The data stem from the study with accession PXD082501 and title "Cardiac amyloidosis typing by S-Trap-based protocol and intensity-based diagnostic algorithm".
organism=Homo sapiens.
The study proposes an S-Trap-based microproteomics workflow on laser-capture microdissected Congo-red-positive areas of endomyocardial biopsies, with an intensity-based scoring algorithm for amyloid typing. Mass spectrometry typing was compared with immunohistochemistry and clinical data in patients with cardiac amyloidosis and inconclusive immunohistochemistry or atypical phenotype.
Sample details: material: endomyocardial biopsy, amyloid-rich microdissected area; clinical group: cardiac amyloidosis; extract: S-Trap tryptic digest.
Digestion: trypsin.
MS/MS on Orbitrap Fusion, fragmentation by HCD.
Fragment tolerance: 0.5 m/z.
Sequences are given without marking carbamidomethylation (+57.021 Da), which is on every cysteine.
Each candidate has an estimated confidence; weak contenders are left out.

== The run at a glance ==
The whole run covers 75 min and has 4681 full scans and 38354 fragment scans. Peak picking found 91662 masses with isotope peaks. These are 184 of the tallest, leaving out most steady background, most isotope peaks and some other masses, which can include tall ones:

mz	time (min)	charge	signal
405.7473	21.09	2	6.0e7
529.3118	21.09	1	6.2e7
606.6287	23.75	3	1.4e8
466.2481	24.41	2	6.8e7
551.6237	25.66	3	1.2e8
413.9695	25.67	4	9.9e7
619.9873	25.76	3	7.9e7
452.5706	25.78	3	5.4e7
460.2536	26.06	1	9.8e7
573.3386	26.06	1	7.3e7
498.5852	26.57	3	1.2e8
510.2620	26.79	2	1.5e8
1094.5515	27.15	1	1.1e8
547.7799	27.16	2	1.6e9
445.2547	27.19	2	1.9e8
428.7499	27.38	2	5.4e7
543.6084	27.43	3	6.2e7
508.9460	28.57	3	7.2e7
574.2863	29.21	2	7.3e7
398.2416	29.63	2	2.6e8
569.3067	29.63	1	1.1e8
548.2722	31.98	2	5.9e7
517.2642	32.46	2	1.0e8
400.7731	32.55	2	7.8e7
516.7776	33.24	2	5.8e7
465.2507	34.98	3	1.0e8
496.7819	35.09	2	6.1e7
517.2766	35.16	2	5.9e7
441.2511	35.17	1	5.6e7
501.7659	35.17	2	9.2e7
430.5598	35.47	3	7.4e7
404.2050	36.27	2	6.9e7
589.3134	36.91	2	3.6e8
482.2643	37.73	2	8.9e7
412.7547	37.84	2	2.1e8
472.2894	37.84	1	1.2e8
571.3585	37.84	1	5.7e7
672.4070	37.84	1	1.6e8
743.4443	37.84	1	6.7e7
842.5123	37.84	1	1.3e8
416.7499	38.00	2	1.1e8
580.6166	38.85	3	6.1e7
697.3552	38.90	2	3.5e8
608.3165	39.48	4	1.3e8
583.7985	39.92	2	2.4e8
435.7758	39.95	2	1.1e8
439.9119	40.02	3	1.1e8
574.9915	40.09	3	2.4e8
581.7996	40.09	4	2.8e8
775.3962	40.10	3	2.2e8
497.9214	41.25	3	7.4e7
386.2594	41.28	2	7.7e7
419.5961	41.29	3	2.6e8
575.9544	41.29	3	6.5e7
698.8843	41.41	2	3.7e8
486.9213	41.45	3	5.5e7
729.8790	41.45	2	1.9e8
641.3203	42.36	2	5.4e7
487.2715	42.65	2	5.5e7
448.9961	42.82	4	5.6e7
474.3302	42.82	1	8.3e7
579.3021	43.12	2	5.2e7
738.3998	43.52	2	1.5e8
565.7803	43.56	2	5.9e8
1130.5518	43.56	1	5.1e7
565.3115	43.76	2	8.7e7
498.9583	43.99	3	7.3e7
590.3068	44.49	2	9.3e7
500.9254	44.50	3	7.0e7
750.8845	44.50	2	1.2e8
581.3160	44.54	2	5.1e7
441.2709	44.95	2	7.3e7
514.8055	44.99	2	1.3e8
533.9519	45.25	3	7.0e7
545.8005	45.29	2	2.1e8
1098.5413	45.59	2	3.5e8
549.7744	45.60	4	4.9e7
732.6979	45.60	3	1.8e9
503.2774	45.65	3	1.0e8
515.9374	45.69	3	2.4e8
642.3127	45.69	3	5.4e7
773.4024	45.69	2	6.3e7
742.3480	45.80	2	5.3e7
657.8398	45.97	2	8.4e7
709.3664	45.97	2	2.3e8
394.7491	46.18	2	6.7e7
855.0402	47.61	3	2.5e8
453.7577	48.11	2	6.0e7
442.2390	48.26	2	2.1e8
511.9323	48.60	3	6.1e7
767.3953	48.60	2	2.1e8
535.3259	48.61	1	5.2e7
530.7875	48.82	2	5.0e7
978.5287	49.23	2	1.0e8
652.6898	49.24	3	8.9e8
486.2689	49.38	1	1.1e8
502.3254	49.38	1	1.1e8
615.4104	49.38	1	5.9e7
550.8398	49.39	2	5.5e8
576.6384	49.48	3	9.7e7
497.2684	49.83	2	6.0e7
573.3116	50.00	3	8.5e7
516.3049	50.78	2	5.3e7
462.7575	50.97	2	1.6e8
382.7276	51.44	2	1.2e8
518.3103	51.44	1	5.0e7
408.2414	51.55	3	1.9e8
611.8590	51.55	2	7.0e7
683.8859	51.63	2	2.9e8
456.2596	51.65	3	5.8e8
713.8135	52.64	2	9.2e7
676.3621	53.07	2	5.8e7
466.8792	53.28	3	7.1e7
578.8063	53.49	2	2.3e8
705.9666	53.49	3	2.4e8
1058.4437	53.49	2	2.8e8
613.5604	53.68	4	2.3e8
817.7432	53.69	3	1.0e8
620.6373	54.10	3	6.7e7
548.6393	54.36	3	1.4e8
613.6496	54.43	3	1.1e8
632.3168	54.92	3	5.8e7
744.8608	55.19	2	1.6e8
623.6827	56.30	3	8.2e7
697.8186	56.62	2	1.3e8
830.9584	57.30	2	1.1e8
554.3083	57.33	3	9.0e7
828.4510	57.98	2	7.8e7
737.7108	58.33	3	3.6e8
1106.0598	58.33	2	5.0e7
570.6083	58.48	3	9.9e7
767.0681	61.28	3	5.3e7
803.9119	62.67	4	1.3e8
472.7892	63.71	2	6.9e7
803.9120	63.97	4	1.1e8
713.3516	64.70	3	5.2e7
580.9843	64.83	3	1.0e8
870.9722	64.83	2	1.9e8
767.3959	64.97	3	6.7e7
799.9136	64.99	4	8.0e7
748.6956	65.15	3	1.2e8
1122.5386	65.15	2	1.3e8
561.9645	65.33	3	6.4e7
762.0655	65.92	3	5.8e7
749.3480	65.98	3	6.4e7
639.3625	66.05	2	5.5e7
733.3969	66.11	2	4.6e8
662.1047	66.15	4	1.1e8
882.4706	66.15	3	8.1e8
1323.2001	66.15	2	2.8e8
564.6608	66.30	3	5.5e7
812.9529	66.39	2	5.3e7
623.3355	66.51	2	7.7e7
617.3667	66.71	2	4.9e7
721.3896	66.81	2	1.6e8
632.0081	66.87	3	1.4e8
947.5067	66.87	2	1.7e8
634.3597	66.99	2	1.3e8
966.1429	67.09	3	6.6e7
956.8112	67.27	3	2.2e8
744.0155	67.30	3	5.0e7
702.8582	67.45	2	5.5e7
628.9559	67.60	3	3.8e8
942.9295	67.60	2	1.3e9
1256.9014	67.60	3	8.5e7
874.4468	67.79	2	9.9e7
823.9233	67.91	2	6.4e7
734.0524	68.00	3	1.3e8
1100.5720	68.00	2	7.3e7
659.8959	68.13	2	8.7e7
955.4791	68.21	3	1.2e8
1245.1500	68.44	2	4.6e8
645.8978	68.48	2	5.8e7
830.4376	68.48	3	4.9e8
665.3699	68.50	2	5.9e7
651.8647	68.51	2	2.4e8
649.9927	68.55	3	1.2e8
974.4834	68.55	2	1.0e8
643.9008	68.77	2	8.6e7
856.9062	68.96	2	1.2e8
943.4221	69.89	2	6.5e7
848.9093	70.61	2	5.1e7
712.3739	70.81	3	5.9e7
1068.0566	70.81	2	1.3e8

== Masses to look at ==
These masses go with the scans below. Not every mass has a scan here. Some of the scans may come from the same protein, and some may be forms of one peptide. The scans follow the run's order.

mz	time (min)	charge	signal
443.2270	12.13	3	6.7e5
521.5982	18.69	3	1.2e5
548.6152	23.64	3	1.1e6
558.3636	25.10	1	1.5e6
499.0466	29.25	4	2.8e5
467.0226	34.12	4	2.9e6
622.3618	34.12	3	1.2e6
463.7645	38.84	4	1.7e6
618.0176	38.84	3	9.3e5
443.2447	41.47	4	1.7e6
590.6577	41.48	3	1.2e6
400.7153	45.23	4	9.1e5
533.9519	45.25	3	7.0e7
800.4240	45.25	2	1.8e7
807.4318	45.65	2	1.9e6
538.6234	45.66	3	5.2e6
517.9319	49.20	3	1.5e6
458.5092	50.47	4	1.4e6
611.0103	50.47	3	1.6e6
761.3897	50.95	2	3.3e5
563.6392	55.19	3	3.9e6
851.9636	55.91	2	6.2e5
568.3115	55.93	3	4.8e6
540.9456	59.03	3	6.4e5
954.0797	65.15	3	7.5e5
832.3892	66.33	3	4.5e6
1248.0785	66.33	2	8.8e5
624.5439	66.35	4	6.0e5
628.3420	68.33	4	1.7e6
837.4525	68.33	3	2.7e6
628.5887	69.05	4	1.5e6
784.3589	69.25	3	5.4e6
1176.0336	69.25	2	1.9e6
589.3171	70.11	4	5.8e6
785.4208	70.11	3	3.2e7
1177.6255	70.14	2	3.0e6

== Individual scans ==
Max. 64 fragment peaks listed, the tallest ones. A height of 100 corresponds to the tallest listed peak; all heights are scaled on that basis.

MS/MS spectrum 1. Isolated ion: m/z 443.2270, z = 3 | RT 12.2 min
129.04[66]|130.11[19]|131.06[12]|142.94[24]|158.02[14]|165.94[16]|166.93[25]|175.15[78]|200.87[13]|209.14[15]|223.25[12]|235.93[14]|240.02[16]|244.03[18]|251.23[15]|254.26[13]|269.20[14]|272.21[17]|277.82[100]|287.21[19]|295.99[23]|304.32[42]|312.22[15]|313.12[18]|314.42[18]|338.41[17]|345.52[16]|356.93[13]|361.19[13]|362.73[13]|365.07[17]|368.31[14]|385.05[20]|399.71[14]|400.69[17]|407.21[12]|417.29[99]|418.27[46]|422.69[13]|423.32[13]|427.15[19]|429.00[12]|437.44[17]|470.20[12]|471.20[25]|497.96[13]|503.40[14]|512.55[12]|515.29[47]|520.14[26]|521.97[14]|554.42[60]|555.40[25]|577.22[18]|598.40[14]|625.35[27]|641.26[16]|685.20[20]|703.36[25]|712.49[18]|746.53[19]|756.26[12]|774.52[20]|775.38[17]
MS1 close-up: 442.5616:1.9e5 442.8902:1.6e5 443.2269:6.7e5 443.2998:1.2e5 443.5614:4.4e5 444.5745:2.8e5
Fragment assignments:
y4++	277.82
y3	417.29
y1	175.15
y4	554.42
b4	515.29
y2	304.32
y5	625.35
b6	703.36
y4 isotope	555.40
y2-NH3	287.21
y5++	313.12
y6	712.49
b10++	577.22
b2	272.21
y6++	356.93
b3++	200.87
y7++	407.21
Candidates:
1. K(me)EQDTSAHLER	55%
2. KE(me)QDTSAHLER	25%
3. KEQD(me)TSAHLER	10%
Localization is not certain.
Source protein: Myosin-7 (MYH7, P12883) (or a close relative)

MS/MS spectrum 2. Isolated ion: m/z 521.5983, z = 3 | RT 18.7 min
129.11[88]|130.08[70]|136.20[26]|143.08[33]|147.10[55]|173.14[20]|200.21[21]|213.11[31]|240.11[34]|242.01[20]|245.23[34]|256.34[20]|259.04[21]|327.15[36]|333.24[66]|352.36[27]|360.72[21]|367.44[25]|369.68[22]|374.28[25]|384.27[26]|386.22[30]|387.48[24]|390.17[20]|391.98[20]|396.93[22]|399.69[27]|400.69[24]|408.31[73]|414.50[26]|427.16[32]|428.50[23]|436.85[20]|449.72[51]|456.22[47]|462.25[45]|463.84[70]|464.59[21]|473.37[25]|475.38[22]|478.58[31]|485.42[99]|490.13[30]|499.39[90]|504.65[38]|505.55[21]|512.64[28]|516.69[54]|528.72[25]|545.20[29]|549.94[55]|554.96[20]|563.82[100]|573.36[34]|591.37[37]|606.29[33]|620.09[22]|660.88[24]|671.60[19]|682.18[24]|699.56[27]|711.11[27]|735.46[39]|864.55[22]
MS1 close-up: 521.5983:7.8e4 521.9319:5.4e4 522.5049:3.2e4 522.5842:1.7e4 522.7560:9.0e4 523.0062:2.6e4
Fragment assignments:
y1	147.10
b4	456.22
y6	735.46
b3	327.15
y5	606.29
y8++	490.13
y9-H2O++ or b9++	545.20
y12++	711.11
y4	475.38
y11+++	436.85
b2	256.34
Candidates:
1. K(me)LAEKDEEMEQAK	85%
Source protein: Myosin-7 (MYH7, P12883) (or a close relative)

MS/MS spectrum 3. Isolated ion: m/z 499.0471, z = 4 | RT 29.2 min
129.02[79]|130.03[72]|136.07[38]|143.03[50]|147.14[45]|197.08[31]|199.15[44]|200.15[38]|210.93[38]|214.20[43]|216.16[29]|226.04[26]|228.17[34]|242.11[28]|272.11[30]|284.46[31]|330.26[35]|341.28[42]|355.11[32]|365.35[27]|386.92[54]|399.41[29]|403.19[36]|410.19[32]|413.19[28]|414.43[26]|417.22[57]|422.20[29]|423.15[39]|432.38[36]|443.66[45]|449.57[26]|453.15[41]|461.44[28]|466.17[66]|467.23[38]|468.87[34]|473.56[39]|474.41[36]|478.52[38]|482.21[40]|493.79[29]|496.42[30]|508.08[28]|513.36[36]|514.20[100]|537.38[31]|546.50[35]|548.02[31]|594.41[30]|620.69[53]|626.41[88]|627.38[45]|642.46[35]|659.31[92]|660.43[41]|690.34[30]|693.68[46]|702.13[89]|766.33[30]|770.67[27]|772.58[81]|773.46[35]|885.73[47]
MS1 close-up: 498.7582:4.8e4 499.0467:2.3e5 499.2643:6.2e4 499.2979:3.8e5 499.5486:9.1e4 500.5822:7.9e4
Fragment assignments:
y5	659.31
y12++	702.13
y6	772.58
y3	417.22
y7	885.73
y1	147.14
b3	341.28
y5 isotope	660.43
y6 isotope	773.46
b2	228.17
y9++	537.38
y10++	594.41
y2-NH3	272.11
y3-H2O	399.41
y13++	770.67
Candidates:
1. VQLLHSQNTSLINQKK(me)K	50%
2. VQLLHSQNTSLINQK(me)KK	40%
Localization is not certain.
Source protein: Myosin-7 (MYH7, P12883) (or a close relative)

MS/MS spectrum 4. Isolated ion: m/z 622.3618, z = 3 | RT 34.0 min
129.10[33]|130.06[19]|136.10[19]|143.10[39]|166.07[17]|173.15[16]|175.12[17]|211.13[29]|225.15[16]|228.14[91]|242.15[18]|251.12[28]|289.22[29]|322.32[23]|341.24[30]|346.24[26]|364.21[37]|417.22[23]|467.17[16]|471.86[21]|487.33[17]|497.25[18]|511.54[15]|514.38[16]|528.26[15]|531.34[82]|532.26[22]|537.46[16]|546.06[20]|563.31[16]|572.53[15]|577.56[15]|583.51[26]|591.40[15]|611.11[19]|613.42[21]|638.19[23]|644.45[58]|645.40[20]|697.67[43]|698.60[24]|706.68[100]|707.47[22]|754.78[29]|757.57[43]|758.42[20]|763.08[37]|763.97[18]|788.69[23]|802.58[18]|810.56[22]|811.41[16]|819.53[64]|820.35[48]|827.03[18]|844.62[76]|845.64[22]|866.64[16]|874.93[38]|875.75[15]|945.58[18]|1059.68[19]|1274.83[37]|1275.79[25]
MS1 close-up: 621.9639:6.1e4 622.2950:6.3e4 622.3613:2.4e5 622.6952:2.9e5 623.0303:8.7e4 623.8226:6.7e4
Fragment assignments:
y12++	706.68
b2	228.14
y4	531.34
y7	844.62
y14++	819.53
y5	644.45
y6	757.57
y11	1274.83
y13++	763.08
y1-H2O	129.10
b3	341.24
y2	289.22
b2-NH3	211.13
y11 isotope	1275.79
y3	417.22
y11++	638.19
y7 isotope	845.64
y14-H2O++	810.56
y4 isotope	532.26
y6 isotope	758.42
y5 isotope	645.40
y9	1059.68
y8	945.58
b5	591.40
b9++	511.54
Candidates:
1. VQLLHSQNTSLINQK(me)K	85%
Source protein: Myosin-7 (MYH7, P12883) (or a close relative)

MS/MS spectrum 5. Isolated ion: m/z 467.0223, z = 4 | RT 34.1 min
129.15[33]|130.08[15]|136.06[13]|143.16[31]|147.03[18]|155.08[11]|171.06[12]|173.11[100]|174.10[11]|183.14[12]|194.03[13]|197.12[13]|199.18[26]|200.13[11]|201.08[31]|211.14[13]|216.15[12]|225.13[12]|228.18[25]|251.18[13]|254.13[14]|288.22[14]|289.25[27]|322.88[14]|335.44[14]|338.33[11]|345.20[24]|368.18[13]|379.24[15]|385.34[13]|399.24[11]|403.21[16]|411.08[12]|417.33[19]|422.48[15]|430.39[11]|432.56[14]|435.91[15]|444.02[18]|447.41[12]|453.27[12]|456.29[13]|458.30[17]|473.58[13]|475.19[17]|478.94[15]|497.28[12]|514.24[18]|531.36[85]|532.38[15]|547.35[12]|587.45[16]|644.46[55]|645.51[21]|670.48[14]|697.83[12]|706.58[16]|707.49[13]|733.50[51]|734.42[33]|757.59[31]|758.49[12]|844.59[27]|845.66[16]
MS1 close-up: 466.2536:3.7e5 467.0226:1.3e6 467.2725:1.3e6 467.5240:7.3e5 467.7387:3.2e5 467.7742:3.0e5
The same neutral mass as scan 4, in a different charge state and at about the same time. The peaks in common include that scan's b2, y2, y3, y4, y5, y6, y7 and y12++.
Fragment assignments:
y4	531.36
y5	644.46
y1-H2O	129.15
y6	757.59
y2	289.25
y7	844.59
b2	228.18
y5 isotope	645.51
y3	417.33
y1	147.03
y12++	706.58
y7 isotope	845.66
y4 isotope	532.38
y5++	322.88
b2-NH3	211.14
y8++	473.58
y6 isotope	758.49
Candidates:
1. VQLLHSQNTSLINQK(me)K	85%
2. VQLLHSQNTSLINQKK(me)	5%
Localization is not certain.
Source protein: Myosin-7 (MYH7, P12883) (or a close relative)

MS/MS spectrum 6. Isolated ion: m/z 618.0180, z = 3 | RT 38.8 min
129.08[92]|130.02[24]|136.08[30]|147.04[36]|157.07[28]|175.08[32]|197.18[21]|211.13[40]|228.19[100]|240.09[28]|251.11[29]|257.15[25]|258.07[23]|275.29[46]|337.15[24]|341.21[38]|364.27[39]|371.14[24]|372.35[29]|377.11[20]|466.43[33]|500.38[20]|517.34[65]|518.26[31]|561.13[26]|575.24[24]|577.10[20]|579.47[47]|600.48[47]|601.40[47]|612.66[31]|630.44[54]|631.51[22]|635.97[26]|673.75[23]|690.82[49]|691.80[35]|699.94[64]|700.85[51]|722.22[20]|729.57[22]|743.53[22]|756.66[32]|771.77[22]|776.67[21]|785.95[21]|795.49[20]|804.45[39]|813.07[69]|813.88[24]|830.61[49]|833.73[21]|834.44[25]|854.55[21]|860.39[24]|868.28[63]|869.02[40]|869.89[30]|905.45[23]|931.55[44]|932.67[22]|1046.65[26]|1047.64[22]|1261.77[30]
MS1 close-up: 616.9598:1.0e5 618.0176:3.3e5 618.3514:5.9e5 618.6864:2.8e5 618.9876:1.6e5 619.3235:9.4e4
Against scan 5, the neutral mass is about 13.03 Da lighter. Recurring here: that scan's b2 and y1. Shifted by that mass, divided by the ion's charge: that scan's y12++ to 699.94.
Fragment assignments:
b2	228.19
y14++	813.07
y4	517.34
y12++	699.94
y5	630.44
y7	830.61
y2	275.29
y8	931.55
b2-NH3	211.13
b3	341.21
y1	147.04
y8++	466.43
y13++	756.66
y11	1261.77
y6++	372.35
y9	1046.65
y2-H2O	257.15
y6	743.53
y9 isotope	1047.64
y8 isotope	932.67
y4-NH3	500.38
Candidates:
1. VQLLHSQN(deam)TSLINQKK	95%
Source protein: Myosin-7 (MYH7, P12883) (or a close relative)

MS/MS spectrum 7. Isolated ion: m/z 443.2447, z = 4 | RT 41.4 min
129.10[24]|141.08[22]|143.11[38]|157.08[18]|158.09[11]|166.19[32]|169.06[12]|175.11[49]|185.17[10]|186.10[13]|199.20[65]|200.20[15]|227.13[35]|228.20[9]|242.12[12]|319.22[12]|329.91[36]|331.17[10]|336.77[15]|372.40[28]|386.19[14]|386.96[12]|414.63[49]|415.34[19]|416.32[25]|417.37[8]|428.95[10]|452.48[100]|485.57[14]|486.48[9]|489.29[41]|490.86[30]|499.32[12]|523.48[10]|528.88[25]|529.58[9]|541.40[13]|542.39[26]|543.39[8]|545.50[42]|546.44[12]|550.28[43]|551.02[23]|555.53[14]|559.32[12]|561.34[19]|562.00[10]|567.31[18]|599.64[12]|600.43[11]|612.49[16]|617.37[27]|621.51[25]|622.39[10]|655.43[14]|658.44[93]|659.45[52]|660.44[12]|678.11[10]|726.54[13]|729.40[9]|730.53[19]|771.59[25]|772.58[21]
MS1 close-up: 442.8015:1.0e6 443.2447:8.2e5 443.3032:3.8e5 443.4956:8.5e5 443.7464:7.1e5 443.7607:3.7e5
Fragment assignments:
y11+++	452.48
y1	175.11
y10+++	414.63
y2++	166.19
y10++	621.51
b2	186.10
b2-NH3	169.06
y4	559.32
y2	331.17
y7++	428.95
y11++	678.11
Candidates:
1. ANDDLK(me)ENIAIVERR	85%
Source protein: Myosin-7 (MYH7, P12883) (or a close relative)

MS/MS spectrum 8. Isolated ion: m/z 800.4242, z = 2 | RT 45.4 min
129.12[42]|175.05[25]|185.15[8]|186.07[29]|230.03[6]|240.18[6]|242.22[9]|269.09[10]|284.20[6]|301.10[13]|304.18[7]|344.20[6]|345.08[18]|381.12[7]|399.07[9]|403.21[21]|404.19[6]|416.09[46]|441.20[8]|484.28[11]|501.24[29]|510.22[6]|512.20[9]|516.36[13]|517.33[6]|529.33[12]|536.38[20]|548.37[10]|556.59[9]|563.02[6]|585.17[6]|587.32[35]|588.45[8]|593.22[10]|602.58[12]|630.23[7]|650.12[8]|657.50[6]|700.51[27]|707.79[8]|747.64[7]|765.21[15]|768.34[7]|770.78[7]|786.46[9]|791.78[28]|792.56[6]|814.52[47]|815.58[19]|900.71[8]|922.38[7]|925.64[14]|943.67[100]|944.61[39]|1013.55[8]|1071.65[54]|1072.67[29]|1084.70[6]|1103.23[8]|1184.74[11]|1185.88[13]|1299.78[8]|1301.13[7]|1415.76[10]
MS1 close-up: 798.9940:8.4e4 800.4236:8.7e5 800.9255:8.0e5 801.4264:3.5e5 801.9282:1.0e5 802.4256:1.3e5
Compared with scan 7, this peptide measures about 170.12 Da lighter. Recurring here: that scan's b2 and y1. Shifted by that mass, divided by the ion's charge: scan 7's y10++ to 536.38 (y9++ here), y11++ to 593.22 (y10++ here).
Fragment assignments:
y8	943.67
y9	1071.65
y7	814.52
b4	416.09
y8 isotope	944.61
y5	587.32
a5	501.24
y9 isotope	1072.67
b2	186.07
precursor-H2O++	791.78
y6	700.51
y1	175.05
y3	403.21
y9++	536.38
y7 isotope	815.58
y13++	765.21
y8-H2O	925.64
b3	301.10
y4	516.36
b5	529.33
y10	1184.74
y10++	593.22
b7	786.46
b4-NH3	399.07
b5-NH3	512.20
y5 isotope	588.45
y11	1299.78
b9	1013.55
y12++	707.79
b7-H2O	768.34
y2	304.18
y3 isotope	404.19
b3-NH3	284.20
b6	657.50
b10	1084.70
Candidates:
1. ANDDLKENIAIVER	99%
Source protein: Myosin-7 (MYH7, P12883) (or a close relative)

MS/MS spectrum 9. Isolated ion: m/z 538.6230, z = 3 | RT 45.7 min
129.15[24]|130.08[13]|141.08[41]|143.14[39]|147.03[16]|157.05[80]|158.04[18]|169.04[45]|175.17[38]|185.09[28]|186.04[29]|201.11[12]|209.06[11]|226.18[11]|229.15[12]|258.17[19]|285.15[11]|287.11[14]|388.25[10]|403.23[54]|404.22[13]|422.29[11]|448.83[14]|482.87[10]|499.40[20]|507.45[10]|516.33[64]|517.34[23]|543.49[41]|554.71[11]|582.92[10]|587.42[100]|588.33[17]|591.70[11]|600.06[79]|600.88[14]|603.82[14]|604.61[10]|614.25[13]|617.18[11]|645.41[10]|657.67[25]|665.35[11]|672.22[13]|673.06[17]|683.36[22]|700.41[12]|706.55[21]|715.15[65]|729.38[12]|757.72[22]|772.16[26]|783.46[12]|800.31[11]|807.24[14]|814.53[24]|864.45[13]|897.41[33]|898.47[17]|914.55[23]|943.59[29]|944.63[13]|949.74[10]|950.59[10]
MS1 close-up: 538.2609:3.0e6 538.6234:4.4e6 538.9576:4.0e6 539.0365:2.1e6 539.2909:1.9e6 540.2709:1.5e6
Compared with scan 8, the neutral mass is about 14.01 Da heavier. Recurring here: scan 8's b2, y1, y3, y4, y5, y6, y7 and y8. Shifted by that mass, divided by the ion's charge: that scan's y9++ to 543.49, y10++ to 600.06, y12++ to 715.15, y13++ to 772.16.
Fragment assignments:
y5	587.42
y10++	600.06
y12++	715.15
y4	516.33
y3	403.23
y9++	543.49
y1	175.17
y8	943.59
b2	186.04
y13++	772.16
y11++	657.67
y7	814.53
b8	914.55
y4 isotope	517.34
y5 isotope	588.33
y3 isotope	404.22
y8 isotope	944.63
y6	700.41
Candidates:
1. ANDDLK(me)ENIAIVER	85%
Source protein: Myosin-7 (MYH7, P12883) (or a close relative)

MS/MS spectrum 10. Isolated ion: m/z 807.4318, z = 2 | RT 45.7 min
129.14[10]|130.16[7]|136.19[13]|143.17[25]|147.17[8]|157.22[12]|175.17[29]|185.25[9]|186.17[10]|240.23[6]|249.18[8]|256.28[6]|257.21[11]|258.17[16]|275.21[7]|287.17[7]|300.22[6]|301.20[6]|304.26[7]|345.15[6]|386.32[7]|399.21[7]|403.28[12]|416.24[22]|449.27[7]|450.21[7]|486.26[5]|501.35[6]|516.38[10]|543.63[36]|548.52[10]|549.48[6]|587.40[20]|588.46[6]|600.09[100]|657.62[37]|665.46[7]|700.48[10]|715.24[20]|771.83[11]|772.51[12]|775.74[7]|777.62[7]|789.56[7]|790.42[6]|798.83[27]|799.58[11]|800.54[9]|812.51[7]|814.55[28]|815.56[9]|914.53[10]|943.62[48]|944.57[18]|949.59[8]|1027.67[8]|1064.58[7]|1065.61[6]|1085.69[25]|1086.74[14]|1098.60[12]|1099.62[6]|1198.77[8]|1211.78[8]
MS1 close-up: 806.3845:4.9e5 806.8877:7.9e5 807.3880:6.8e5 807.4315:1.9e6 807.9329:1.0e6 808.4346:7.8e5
The same neutral mass as scan 9, in a different charge state and at about the same time. The peaks in common include scan 9's y5, y6, y7, y8, y9++, y10++, y11++ and y12++.
Fragment assignments:
y10++	600.09
y8	943.62
y11++	657.62
y9++	543.63
y1	175.17
y7	814.55
y9	1085.69
b4	416.24
y5	587.40
y12++	715.24
y8 isotope	944.57
y9 isotope	1086.74
y3	403.28
y1-H2O	157.22
b10	1098.60
b8	914.53
b2	186.17
y6	700.48
y4	516.38
y7 isotope	815.56
b9	1027.67
b11	1211.78
y10	1198.77
y3-NH3	386.32
y2	304.26
b4-NH3	399.21
y2-NH3	287.17
a5	501.35
y5 isotope	588.46
b10 isotope	1099.62
b3	301.20
Candidates:
1. ANDDLK(me)ENIAIVER	90%
Source protein: Myosin-7 (MYH7, P12883) (or a close relative)

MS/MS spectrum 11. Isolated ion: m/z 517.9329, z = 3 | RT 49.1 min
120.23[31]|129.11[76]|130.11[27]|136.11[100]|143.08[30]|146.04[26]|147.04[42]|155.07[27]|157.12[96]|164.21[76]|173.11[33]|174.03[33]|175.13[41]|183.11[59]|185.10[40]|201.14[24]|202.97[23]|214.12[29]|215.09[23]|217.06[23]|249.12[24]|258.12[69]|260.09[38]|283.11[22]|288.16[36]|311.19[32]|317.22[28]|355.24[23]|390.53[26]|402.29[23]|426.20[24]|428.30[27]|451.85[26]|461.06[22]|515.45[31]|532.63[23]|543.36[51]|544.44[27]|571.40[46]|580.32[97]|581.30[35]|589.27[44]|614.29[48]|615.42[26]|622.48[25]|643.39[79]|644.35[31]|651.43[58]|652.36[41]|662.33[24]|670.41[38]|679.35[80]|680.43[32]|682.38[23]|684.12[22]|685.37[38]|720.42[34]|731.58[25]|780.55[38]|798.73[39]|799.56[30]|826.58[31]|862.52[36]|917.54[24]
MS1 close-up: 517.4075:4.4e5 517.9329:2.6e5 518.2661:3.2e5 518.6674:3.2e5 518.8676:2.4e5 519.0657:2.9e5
Fragment assignments:
b3++	164.21
b5	543.36
b6	614.29
y5	589.27
y1	147.04
b7	685.37
y2	260.09
y6	720.42
b2	214.12
b4	428.30
b6 isotope	615.42
Candidates:
1. K(me)AITDAAM(ox)MAEELK	70%
2. K(me)AITDAAMM(ox)AEELK	20%
Localization is not certain.
Source protein: Myosin-7 (MYH7, P12883) (or a close relative)

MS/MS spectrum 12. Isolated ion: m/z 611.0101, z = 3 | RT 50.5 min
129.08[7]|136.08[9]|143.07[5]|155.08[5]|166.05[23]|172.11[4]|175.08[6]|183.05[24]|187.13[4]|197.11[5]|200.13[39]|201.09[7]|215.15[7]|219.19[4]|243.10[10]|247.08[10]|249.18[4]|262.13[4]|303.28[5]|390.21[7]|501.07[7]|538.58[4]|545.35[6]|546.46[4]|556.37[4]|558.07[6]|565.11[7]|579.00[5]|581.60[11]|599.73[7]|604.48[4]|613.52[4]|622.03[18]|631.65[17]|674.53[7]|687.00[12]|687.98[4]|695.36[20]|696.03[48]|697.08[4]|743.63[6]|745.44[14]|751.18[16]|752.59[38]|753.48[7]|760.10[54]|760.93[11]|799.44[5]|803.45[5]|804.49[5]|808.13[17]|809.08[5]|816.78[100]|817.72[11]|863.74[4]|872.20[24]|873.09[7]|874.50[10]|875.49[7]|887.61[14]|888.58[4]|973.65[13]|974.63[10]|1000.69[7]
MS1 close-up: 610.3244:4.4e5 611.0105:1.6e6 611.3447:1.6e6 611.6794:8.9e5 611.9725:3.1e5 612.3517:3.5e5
Fragment assignments:
y13++	816.78
y12++	760.10
b2	200.13
b2-NH3	183.05
y11++	695.36
y10++	622.03
y12-H2O++	751.18
y7	887.61
y6	745.44
y8	1000.69
y5	674.53
y9++	565.11
y1-H2O	129.08
y4	545.35
y2	303.28
y7 isotope	888.58
a2	172.11
Candidates:
1. AQLEFNQIK(me)AEIERK	90%
Source protein: Myosin-7 (MYH7, P12883) (or a close relative)

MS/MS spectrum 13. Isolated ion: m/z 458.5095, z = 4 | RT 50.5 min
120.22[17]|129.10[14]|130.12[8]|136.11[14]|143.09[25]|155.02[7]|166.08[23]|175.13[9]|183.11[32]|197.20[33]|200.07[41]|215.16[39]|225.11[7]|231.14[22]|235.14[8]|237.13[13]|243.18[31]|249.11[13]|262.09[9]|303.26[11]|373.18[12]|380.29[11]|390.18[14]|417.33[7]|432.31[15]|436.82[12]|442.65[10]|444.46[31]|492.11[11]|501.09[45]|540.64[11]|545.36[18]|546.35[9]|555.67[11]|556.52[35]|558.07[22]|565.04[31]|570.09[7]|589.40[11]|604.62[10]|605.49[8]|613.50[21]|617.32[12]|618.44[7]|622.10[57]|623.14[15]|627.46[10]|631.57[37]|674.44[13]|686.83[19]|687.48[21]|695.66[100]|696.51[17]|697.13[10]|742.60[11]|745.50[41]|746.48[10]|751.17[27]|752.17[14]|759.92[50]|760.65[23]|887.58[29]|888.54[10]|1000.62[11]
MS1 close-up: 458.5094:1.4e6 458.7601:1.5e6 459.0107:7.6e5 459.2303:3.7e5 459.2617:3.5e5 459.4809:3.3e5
The same neutral mass as scan 12, at another charge and at about the same time. Shared peaks include that scan's y5, y6, y7, y8, y9++, y10++, y11++ and y12++.
Fragment assignments:
y11++	695.66
y10++	622.10
y12++	759.92
y8++	501.09
y6	745.50
b2	200.07
b2-NH3	183.11
y7++	444.46
y9++	565.04
y7	887.58
y4	545.36
imm F	120.22
y3	432.31
y1-H2O	129.10
y5	674.44
y2	303.26
b5	589.40
y8	1000.62
y6 isotope	746.48
y7 isotope	888.54
Candidates:
1. AQLEFNQIK(me)AEIERK	90%
Source protein: Myosin-7 (MYH7, P12883) (or a close relative)

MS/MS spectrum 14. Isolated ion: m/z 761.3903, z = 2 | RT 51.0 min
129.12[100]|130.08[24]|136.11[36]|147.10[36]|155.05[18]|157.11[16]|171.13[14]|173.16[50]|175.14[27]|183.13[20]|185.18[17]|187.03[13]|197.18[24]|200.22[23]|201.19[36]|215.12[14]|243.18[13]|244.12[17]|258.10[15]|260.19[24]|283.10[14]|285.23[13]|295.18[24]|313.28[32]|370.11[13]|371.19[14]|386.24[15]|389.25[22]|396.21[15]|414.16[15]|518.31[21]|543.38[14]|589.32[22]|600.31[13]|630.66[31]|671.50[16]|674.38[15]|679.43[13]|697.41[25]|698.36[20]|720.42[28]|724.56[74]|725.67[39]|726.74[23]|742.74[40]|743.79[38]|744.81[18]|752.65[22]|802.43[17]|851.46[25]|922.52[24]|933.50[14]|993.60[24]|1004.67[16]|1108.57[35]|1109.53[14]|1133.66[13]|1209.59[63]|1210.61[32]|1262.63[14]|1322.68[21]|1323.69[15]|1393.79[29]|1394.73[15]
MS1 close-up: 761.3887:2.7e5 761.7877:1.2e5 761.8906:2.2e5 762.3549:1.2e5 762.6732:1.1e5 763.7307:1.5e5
Fragment assignments:
y1-H2O	129.12
y11	1209.59
y1	147.10
y10	1108.57
y11 isotope	1210.61
b3	313.28
y13	1393.79
y6	720.42
y13++	697.41
y7	851.46
y9	993.60
y2	260.19
b3-H2O	295.18
y8	922.52
b2	200.22
y5	589.32
precursor-H2O++	752.65
y3	389.25
y4	518.31
y12	1322.68
b2-NH3	183.13
b8	802.43
b7	671.50
b10	1004.67
a4	386.24
y13 isotope	1394.73
y12 isotope	1323.69
b9	933.50
b12	1262.63
y3-H2O	371.19
y10 isotope	1109.53
y2-NH3	243.18
b6	600.31
a3	285.23
b11	1133.66
Candidates:
1. KAITDAAMMAEELK	99%
Source protein: Myosin-7 (MYH7, P12883) (or a close relative)

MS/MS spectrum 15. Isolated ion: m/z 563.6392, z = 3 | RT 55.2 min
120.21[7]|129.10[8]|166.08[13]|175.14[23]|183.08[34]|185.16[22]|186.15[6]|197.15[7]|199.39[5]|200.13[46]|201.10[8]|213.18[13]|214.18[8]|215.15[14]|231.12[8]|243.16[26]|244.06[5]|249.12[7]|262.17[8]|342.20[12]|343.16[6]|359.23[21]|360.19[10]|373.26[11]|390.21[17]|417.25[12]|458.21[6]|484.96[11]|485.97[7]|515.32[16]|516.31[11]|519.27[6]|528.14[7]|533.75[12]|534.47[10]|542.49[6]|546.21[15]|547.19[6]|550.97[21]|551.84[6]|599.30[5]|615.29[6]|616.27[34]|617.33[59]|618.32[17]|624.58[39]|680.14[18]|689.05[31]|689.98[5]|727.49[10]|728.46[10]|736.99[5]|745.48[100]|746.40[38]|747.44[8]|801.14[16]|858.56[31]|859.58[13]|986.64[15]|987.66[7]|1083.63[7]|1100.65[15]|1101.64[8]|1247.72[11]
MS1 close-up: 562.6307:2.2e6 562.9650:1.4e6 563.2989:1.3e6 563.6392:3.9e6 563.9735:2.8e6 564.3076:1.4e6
Compared with scan 12, the neutral mass is about 142.11 Da lighter. Shared peaks include scan 12's b2. Shifted by that mass, divided by the ion's charge: scan 12's y7 to 745.48 (y6 here), y8 to 858.56 (y7 here), y10++ to 550.97 (y9++ here), y11++ to 624.58 (y10++ here), y12++ to 689.05 (y11++ here).
Fragment assignments:
y6	745.48
y5	617.33
b2	200.13
y10++	624.58
y6 isotope	746.40
b2-NH3	183.08
y7	858.56
y11++	689.05
y1	175.14
y9++	550.97
y5 isotope	618.32
y9	1100.65
y4	546.21
y8	986.64
y7 isotope	859.58
y3	417.25
y8-H2O++	484.96
y6++	373.26
y10	1247.72
y6-H2O	727.49
y9 isotope	1101.64
y8 isotope	987.66
y9-NH3	1083.63
imm F	120.21
y10-H2O++	615.29
y4 isotope	547.19
y5-H2O	599.30
Candidates:
1. AQLEFNQIKAEIER	99%
Source protein: Myosin-7 (MYH7, P12883) (or a close relative)

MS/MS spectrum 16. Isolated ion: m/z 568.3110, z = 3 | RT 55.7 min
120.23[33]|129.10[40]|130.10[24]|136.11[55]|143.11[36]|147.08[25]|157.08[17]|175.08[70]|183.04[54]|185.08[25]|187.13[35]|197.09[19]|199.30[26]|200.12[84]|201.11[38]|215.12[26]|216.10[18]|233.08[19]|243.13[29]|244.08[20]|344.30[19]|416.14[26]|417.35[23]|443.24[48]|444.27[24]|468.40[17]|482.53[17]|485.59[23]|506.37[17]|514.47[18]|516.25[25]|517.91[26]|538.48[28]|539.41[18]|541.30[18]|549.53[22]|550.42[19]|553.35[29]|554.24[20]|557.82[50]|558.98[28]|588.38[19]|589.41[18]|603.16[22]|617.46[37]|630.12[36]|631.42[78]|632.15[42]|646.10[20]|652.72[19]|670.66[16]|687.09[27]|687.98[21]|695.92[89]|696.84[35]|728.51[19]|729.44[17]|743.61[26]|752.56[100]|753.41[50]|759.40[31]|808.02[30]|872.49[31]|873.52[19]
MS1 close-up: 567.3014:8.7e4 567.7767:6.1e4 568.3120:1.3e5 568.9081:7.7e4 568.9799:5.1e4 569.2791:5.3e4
Relative to scan 15, this peptide measures about 14.02 Da heavier. Recurring here: scan 15's b2, y1 and y5. Shifted by that mass, divided by the ion's charge: that scan's y6 to 759.40, y7 to 872.49, y9++ to 557.82, y10++ to 631.42, y11++ to 695.92.
Fragment assignments:
y12++	752.56
y11++	695.92
b2	200.12
y10++	631.42
y1	175.08
b2-NH3	183.04
y9++	557.82
y5	617.46
imm F	120.23
y6	759.40
y7	872.49
b7++	416.14
y7 isotope	873.52
y1-H2O or b3++	157.08
Candidates:
1. AQLEFNQIK(me)AEIER	90%
Source protein: Myosin-7 (MYH7, P12883) (or a close relative)

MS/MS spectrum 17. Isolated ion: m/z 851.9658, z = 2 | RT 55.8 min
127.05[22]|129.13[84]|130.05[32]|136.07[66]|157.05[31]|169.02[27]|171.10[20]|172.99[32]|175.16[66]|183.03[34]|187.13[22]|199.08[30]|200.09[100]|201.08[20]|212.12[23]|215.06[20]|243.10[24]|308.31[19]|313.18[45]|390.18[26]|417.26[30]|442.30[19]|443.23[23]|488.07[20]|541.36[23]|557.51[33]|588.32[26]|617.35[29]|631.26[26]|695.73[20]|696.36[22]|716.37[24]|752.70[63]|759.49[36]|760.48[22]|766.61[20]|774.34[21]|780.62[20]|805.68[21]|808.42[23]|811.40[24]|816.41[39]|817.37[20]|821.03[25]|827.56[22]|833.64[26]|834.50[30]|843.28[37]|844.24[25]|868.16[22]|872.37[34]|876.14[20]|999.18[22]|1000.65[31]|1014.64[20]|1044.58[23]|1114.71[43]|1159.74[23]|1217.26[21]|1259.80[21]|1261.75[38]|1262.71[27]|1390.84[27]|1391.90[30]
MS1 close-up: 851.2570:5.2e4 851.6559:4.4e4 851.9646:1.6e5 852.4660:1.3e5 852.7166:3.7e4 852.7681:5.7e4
The same neutral mass as scan 16, in a different charge state and at about the same time. Shared peaks include that scan's b2, y1, y5, y6, y7, y11++ and y12++.
Fragment assignments:
b2	200.09
y1	175.16
y12++	752.70
b3	313.18
y9	1114.71
y13++	816.41
y10	1261.75
precursor-H2O++	843.28
y6	759.49
b2-NH3	183.03
y7	872.37
y1-H2O	157.05
y8	1000.65
y3	417.26
y5	617.35
y10 isotope	1262.71
y11	1390.84
y6 isotope	760.48
y11++	696.36
b4	442.30
Candidates:
1. AQLEFNQIK(me)AEIER	90%
Source protein: Myosin-7 (MYH7, P12883) (or a close relative)

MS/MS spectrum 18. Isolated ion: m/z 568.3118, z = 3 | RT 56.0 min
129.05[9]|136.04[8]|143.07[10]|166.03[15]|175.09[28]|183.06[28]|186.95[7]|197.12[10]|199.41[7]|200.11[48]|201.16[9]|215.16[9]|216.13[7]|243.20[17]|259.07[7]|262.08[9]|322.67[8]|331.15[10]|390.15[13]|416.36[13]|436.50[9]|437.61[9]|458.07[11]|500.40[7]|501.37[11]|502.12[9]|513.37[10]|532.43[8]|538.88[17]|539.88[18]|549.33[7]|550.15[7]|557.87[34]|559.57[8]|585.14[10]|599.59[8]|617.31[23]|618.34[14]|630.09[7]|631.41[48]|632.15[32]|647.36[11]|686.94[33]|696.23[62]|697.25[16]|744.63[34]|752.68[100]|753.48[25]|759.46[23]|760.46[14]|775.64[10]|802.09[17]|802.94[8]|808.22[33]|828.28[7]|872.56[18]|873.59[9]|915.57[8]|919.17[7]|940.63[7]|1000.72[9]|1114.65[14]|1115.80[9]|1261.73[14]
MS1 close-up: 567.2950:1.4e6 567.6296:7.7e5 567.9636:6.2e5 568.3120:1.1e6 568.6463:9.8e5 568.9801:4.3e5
Same precursor as scan 16 and at about the same time. Shared peaks include scan 16's y1, y5, y6, y7, y9++, y10++, y11++ and y12++.
Fragment assignments:
y12++	752.68
y11++	696.23
y10++	631.41
b2	200.11
y9++	557.87
y11-H2O++	686.94
b2-NH3	183.06
y1	175.09
y5	617.31
y6	759.46
y7	872.56
y9	1114.65
y6 isotope	760.46
y10	1261.73
b7++	416.36
y7 isotope	873.59
y9 isotope	1115.80
y8	1000.72
Candidates:
1. AQLEFNQIK(me)AEIER	85%
Source protein: Myosin-7 (MYH7, P12883) (or a close relative)

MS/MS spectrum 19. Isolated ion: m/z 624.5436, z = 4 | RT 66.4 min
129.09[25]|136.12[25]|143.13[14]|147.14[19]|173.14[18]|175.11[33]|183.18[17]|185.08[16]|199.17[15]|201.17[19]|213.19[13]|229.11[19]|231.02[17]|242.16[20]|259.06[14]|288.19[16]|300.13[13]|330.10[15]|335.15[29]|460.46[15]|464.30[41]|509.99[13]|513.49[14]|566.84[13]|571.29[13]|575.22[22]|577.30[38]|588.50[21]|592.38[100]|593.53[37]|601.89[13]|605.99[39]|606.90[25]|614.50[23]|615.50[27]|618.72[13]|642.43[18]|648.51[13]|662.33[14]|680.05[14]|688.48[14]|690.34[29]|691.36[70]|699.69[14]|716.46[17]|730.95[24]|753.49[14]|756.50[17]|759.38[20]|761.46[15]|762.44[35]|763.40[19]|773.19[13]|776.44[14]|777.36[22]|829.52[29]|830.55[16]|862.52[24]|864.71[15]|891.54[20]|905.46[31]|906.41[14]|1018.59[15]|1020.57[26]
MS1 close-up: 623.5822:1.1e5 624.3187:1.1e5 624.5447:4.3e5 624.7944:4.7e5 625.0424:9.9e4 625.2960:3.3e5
Fragment assignments:
y4	592.38
y5	691.36
y3	464.30
b5	577.30
y4 isotope	593.53
y6	762.44
y1	175.11
b8	905.46
y2	335.15
b6	690.34
b11-H2O++	615.50
y8	1020.57
b7	777.36
y7	891.54
b7-H2O	759.38
y6 isotope	763.40
b9	1018.59
a6	662.33
b12-H2O++	680.05
b8 isotope	906.41
b9++	509.99
Candidates:
1. KM(ox)DADLSQLQTEVEEAVQECR	99%
Source protein: Myosin-7 (MYH7, P12883)

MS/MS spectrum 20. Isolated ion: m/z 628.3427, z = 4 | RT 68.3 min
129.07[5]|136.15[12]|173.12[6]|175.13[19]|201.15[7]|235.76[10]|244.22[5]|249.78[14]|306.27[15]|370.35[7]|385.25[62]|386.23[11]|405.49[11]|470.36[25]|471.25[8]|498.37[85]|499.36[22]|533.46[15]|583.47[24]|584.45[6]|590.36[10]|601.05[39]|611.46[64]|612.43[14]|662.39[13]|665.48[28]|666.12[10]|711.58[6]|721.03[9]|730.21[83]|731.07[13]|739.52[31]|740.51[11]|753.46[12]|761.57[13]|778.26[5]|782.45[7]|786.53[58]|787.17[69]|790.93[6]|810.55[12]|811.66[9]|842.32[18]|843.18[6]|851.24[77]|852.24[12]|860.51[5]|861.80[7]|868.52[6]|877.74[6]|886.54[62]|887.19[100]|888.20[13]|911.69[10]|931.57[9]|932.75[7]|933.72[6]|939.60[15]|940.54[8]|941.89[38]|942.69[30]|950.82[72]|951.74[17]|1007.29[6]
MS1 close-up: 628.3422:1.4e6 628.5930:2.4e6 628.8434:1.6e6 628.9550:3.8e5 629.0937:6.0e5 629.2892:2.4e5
Fragment assignments:
b4	498.37
y12++	730.21
y14++	851.24
y16++	950.82
b5	611.46
y15++	886.54
b3	385.25
y13++	786.53
y10++	601.05
b6	739.52
y11++	665.48
b8++ or a4	470.36
a5	583.47
b4 isotope	499.36
y1	175.13
y4	533.46
b5++	306.27
b8	939.60
b4++	249.78
b5 isotope	612.43
y6	761.57
y5	662.39
b2++	136.15
b7	810.55
b3 isotope	386.23
b6 isotope	740.51
y12-H2O++	721.03
y8	931.57
b8 isotope	940.54
b6++	370.35
a6	711.58
y17++	1007.29
y7	860.51
Candidates:
1. RNNLLQAELEELRAVVEQTER	99%
Source protein: Myosin-7 (MYH7, P12883) (or a close relative)

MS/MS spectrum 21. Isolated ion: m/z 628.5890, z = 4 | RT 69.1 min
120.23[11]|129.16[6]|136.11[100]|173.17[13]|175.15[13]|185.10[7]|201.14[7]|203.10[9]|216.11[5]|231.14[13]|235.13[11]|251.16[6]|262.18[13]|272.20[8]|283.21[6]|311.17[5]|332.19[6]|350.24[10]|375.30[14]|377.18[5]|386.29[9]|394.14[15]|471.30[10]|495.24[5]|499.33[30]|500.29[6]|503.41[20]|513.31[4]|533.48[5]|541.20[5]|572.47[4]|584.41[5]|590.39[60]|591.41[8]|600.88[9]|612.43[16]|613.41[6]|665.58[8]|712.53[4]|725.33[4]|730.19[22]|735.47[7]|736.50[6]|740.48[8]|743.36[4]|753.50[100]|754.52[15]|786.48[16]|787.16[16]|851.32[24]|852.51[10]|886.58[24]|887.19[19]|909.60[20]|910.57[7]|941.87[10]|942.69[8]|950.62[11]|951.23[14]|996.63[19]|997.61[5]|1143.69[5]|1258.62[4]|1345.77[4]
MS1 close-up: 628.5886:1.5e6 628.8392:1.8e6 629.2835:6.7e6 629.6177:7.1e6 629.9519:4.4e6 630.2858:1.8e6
Compared with scan 20, the neutral mass is about 0.99 Da heavier. Recurring here: scan 20's y4, y10++, y11++, y12++, y13++, y14++, y15++ and y16++.
Fragment assignments:
b4	499.33
y15++	886.58
y14++	851.32
y12++	730.19
b5	612.43
y13++	786.48
y1	175.15
y16++	950.62
y10++	600.88
b3	386.29
y3++	203.10
y11++	665.58
b2	272.20
b6	740.48
b4 isotope	500.29
b5 isotope	613.41
a1	129.16
y4	533.48
y6-H2O	743.36
Candidates:
1. RN(deam)NLLQAELEELRAVVEQTER	65%
2. RNN(deam)LLQAELEELRAVVEQTER	35%
Localization is not certain.
Source protein: Myosin-7 (MYH7, P12883) (or a close relative)

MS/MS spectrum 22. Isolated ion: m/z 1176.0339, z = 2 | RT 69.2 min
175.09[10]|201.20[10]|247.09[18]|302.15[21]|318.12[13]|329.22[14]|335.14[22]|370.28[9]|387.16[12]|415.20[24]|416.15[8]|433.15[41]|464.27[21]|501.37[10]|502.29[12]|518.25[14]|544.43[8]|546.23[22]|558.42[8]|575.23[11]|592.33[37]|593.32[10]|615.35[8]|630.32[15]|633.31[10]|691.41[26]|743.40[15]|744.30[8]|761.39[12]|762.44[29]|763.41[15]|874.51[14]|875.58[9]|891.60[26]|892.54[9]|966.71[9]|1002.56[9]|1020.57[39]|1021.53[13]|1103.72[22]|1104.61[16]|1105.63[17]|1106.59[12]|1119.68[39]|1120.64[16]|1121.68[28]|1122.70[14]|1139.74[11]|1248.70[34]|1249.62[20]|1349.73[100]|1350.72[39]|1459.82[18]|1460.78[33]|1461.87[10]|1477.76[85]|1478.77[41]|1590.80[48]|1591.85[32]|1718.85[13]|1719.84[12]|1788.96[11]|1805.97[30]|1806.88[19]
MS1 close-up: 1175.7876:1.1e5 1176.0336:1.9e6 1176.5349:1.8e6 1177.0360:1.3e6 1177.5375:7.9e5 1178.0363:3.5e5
Relative to scan 19, this peptide measures about 144.09 Da lighter. Shared peaks include scan 19's y1, y2, y3, y4, y5, y6, y7 and y8. Shifted by that mass: scan 19's b5 to 433.15 (b4 here), b6 to 546.23 (b5 here), b7 to 633.31 (b6 here), b8 to 761.39 (b7 here), b9 to 874.51 (b8 here).
Fragment assignments:
y11	1349.73
y12	1477.76
y13	1590.80
b4	433.15
y12 isotope	1478.77
y8	1020.57
y11 isotope	1350.72
y9	1119.68
y4	592.33
y10	1248.70
b13	1460.78
y13 isotope	1591.85
y15	1805.97
y6	762.44
y5	691.41
y7	891.60
b4-H2O	415.20
y2	335.14
b5	546.23
b10	1103.72
y3	464.27
y10 isotope	1249.62
y15 isotope	1806.88
y12-H2O	1459.82
b2	247.09
y9 isotope	1120.64
b10 isotope	1104.61
y6 isotope	763.41
b7-H2O	743.40
b8	874.51
a5	518.25
y8 isotope	1021.53
b3	318.12
y14	1718.85
y14 isotope	1719.84
b7	761.39
y15-NH3	1788.96
y4-NH3	575.23
b6	633.31
y1	175.09
y4 isotope	593.32
b13 isotope	1461.87
y7 isotope	892.54
b8 isotope	875.58
b9	1002.56
b6-H2O	615.35
b4-H2O isotope	416.15
Candidates:
1. MDADLSQLQTEVEEAVQECR	99%
Source protein: Myosin-7 (MYH7, P12883)

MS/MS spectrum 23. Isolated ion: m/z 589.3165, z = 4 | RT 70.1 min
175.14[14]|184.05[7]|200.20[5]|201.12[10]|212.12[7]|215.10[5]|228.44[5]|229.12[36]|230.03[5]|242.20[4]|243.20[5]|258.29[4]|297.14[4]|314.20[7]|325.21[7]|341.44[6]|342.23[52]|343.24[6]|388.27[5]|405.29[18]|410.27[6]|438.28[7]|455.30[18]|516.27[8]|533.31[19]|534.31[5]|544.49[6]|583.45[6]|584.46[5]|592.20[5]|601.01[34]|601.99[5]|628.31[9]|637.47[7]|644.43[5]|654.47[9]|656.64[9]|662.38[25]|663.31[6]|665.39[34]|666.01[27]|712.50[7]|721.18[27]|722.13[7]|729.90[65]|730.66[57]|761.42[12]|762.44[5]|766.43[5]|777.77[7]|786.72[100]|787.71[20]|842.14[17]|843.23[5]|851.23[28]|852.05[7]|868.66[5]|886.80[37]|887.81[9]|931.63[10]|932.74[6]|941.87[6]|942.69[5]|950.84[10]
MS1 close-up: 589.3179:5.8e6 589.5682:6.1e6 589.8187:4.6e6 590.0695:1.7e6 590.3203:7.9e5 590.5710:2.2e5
Relative to scan 20, this peptide measures about 156.10 Da lighter. Recurring here: that scan's y8, y10++, y11++, y12++, y13++, y14++, y15++ and y16++. Shifted by that mass: scan 20's b3 to 229.12 (b2 here), b4 to 342.23 (b3 here), b5 to 455.30 (b4 here), b6 to 583.45 (b5 here), b7 to 654.47 (b6 here).
Fragment assignments:
y13++	786.72
y12++	729.90
b3	342.23
y15++	886.80
b2	229.12
y10++	601.01
y11++	665.39
y14++	851.23
y5	662.38
y4	533.31
b4	455.30
y3	405.29
y14-H2O++	842.14
y1	175.14
y6	761.42
a2	201.12
y16++	950.84
y8	931.63
y11-H2O++	656.64
b6	654.47
y4-NH3	516.27
a3	314.20
b3-NH3	325.21
b12++	712.50
b2-NH3	212.12
y8 isotope	932.74
b5	583.45
y5 isotope	663.31
y4 isotope	534.31
y6 isotope	762.44
y3-NH3	388.27
y5-H2O	644.43
b7-NH3	766.43
Candidates:
1. NNLLQAELEELRAVVEQTER	99%
Source protein: Myosin-7 (MYH7, P12883) (or a close relative)

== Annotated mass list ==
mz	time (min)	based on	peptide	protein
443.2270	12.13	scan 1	K(me)EQDTSAHLER (site uncertain)	MYH7 (or a close relative)
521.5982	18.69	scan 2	K(me)LAEKDEEMEQAK	MYH7 (or a close relative)
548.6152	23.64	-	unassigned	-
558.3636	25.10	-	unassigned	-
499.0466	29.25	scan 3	VQLLHSQNTSLINQKK(me)K (site uncertain)	MYH7 (or a close relative)
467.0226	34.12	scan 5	VQLLHSQNTSLINQK(me)K (site uncertain)	MYH7 (or a close relative)
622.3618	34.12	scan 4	VQLLHSQNTSLINQK(me)K	MYH7 (or a close relative)
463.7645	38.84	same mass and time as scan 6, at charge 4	VQLLHSQN(deam)TSLINQKK	MYH7 (or a close relative)
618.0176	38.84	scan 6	VQLLHSQN(deam)TSLINQKK	MYH7 (or a close relative)
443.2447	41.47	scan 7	ANDDLK(me)ENIAIVERR	MYH7 (or a close relative)
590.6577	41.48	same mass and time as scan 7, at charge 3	ANDDLK(me)ENIAIVERR	MYH7 (or a close relative)
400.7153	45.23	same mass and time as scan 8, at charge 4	ANDDLKENIAIVER	MYH7 (or a close relative)
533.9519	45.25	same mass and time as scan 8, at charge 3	ANDDLKENIAIVER	MYH7 (or a close relative)
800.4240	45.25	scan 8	ANDDLKENIAIVER	MYH7 (or a close relative)
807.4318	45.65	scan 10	ANDDLK(me)ENIAIVER	MYH7 (or a close relative)
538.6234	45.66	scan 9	ANDDLK(me)ENIAIVER	MYH7 (or a close relative)
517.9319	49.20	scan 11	K(me)AITDAAM(ox)MAEELK (site uncertain)	MYH7 (or a close relative)
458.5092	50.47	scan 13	AQLEFNQIK(me)AEIERK	MYH7 (or a close relative)
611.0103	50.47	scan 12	AQLEFNQIK(me)AEIERK	MYH7 (or a close relative)
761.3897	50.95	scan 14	KAITDAAMMAEELK	MYH7 (or a close relative)
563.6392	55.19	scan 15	AQLEFNQIKAEIER	MYH7 (or a close relative)
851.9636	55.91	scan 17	AQLEFNQIK(me)AEIER	MYH7 (or a close relative)
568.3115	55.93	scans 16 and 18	AQLEFNQIK(me)AEIER	MYH7 (or a close relative)
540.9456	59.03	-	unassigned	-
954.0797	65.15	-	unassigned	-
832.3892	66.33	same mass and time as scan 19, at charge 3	KM(ox)DADLSQLQTEVEEAVQECR	MYH7
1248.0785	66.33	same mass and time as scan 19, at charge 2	KM(ox)DADLSQLQTEVEEAVQECR	MYH7
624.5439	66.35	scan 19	KM(ox)DADLSQLQTEVEEAVQECR	MYH7
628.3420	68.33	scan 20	RNNLLQAELEELRAVVEQTER	MYH7 (or a close relative)
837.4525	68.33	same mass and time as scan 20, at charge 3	RNNLLQAELEELRAVVEQTER	MYH7 (or a close relative)
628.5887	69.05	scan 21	RN(deam)NLLQAELEELRAVVEQTER (site uncertain)	MYH7 (or a close relative)
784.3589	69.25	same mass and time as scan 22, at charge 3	MDADLSQLQTEVEEAVQECR	MYH7
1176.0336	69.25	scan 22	MDADLSQLQTEVEEAVQECR	MYH7
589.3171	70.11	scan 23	NNLLQAELEELRAVVEQTER	MYH7 (or a close relative)
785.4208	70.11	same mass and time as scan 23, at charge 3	NNLLQAELEELRAVVEQTER	MYH7 (or a close relative)
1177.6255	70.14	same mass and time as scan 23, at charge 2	NNLLQAELEELRAVVEQTER	MYH7 (or a close relative)

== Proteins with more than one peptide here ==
- Scans 1, 2, 3, 4, 5, 6, 7, 8, 9, 10, 11, 12, 13, 14, 15, 16, 17, 18, 19, 20, 21, 22 and 23: 13 peptides of Myosin-7 (MYH7, P12883). These scans cover residues 1561-1587, 1663-1697, 1713-1749 and 1757-1781 of its 1935 residues. 11 of the peptides could also come from a close relative.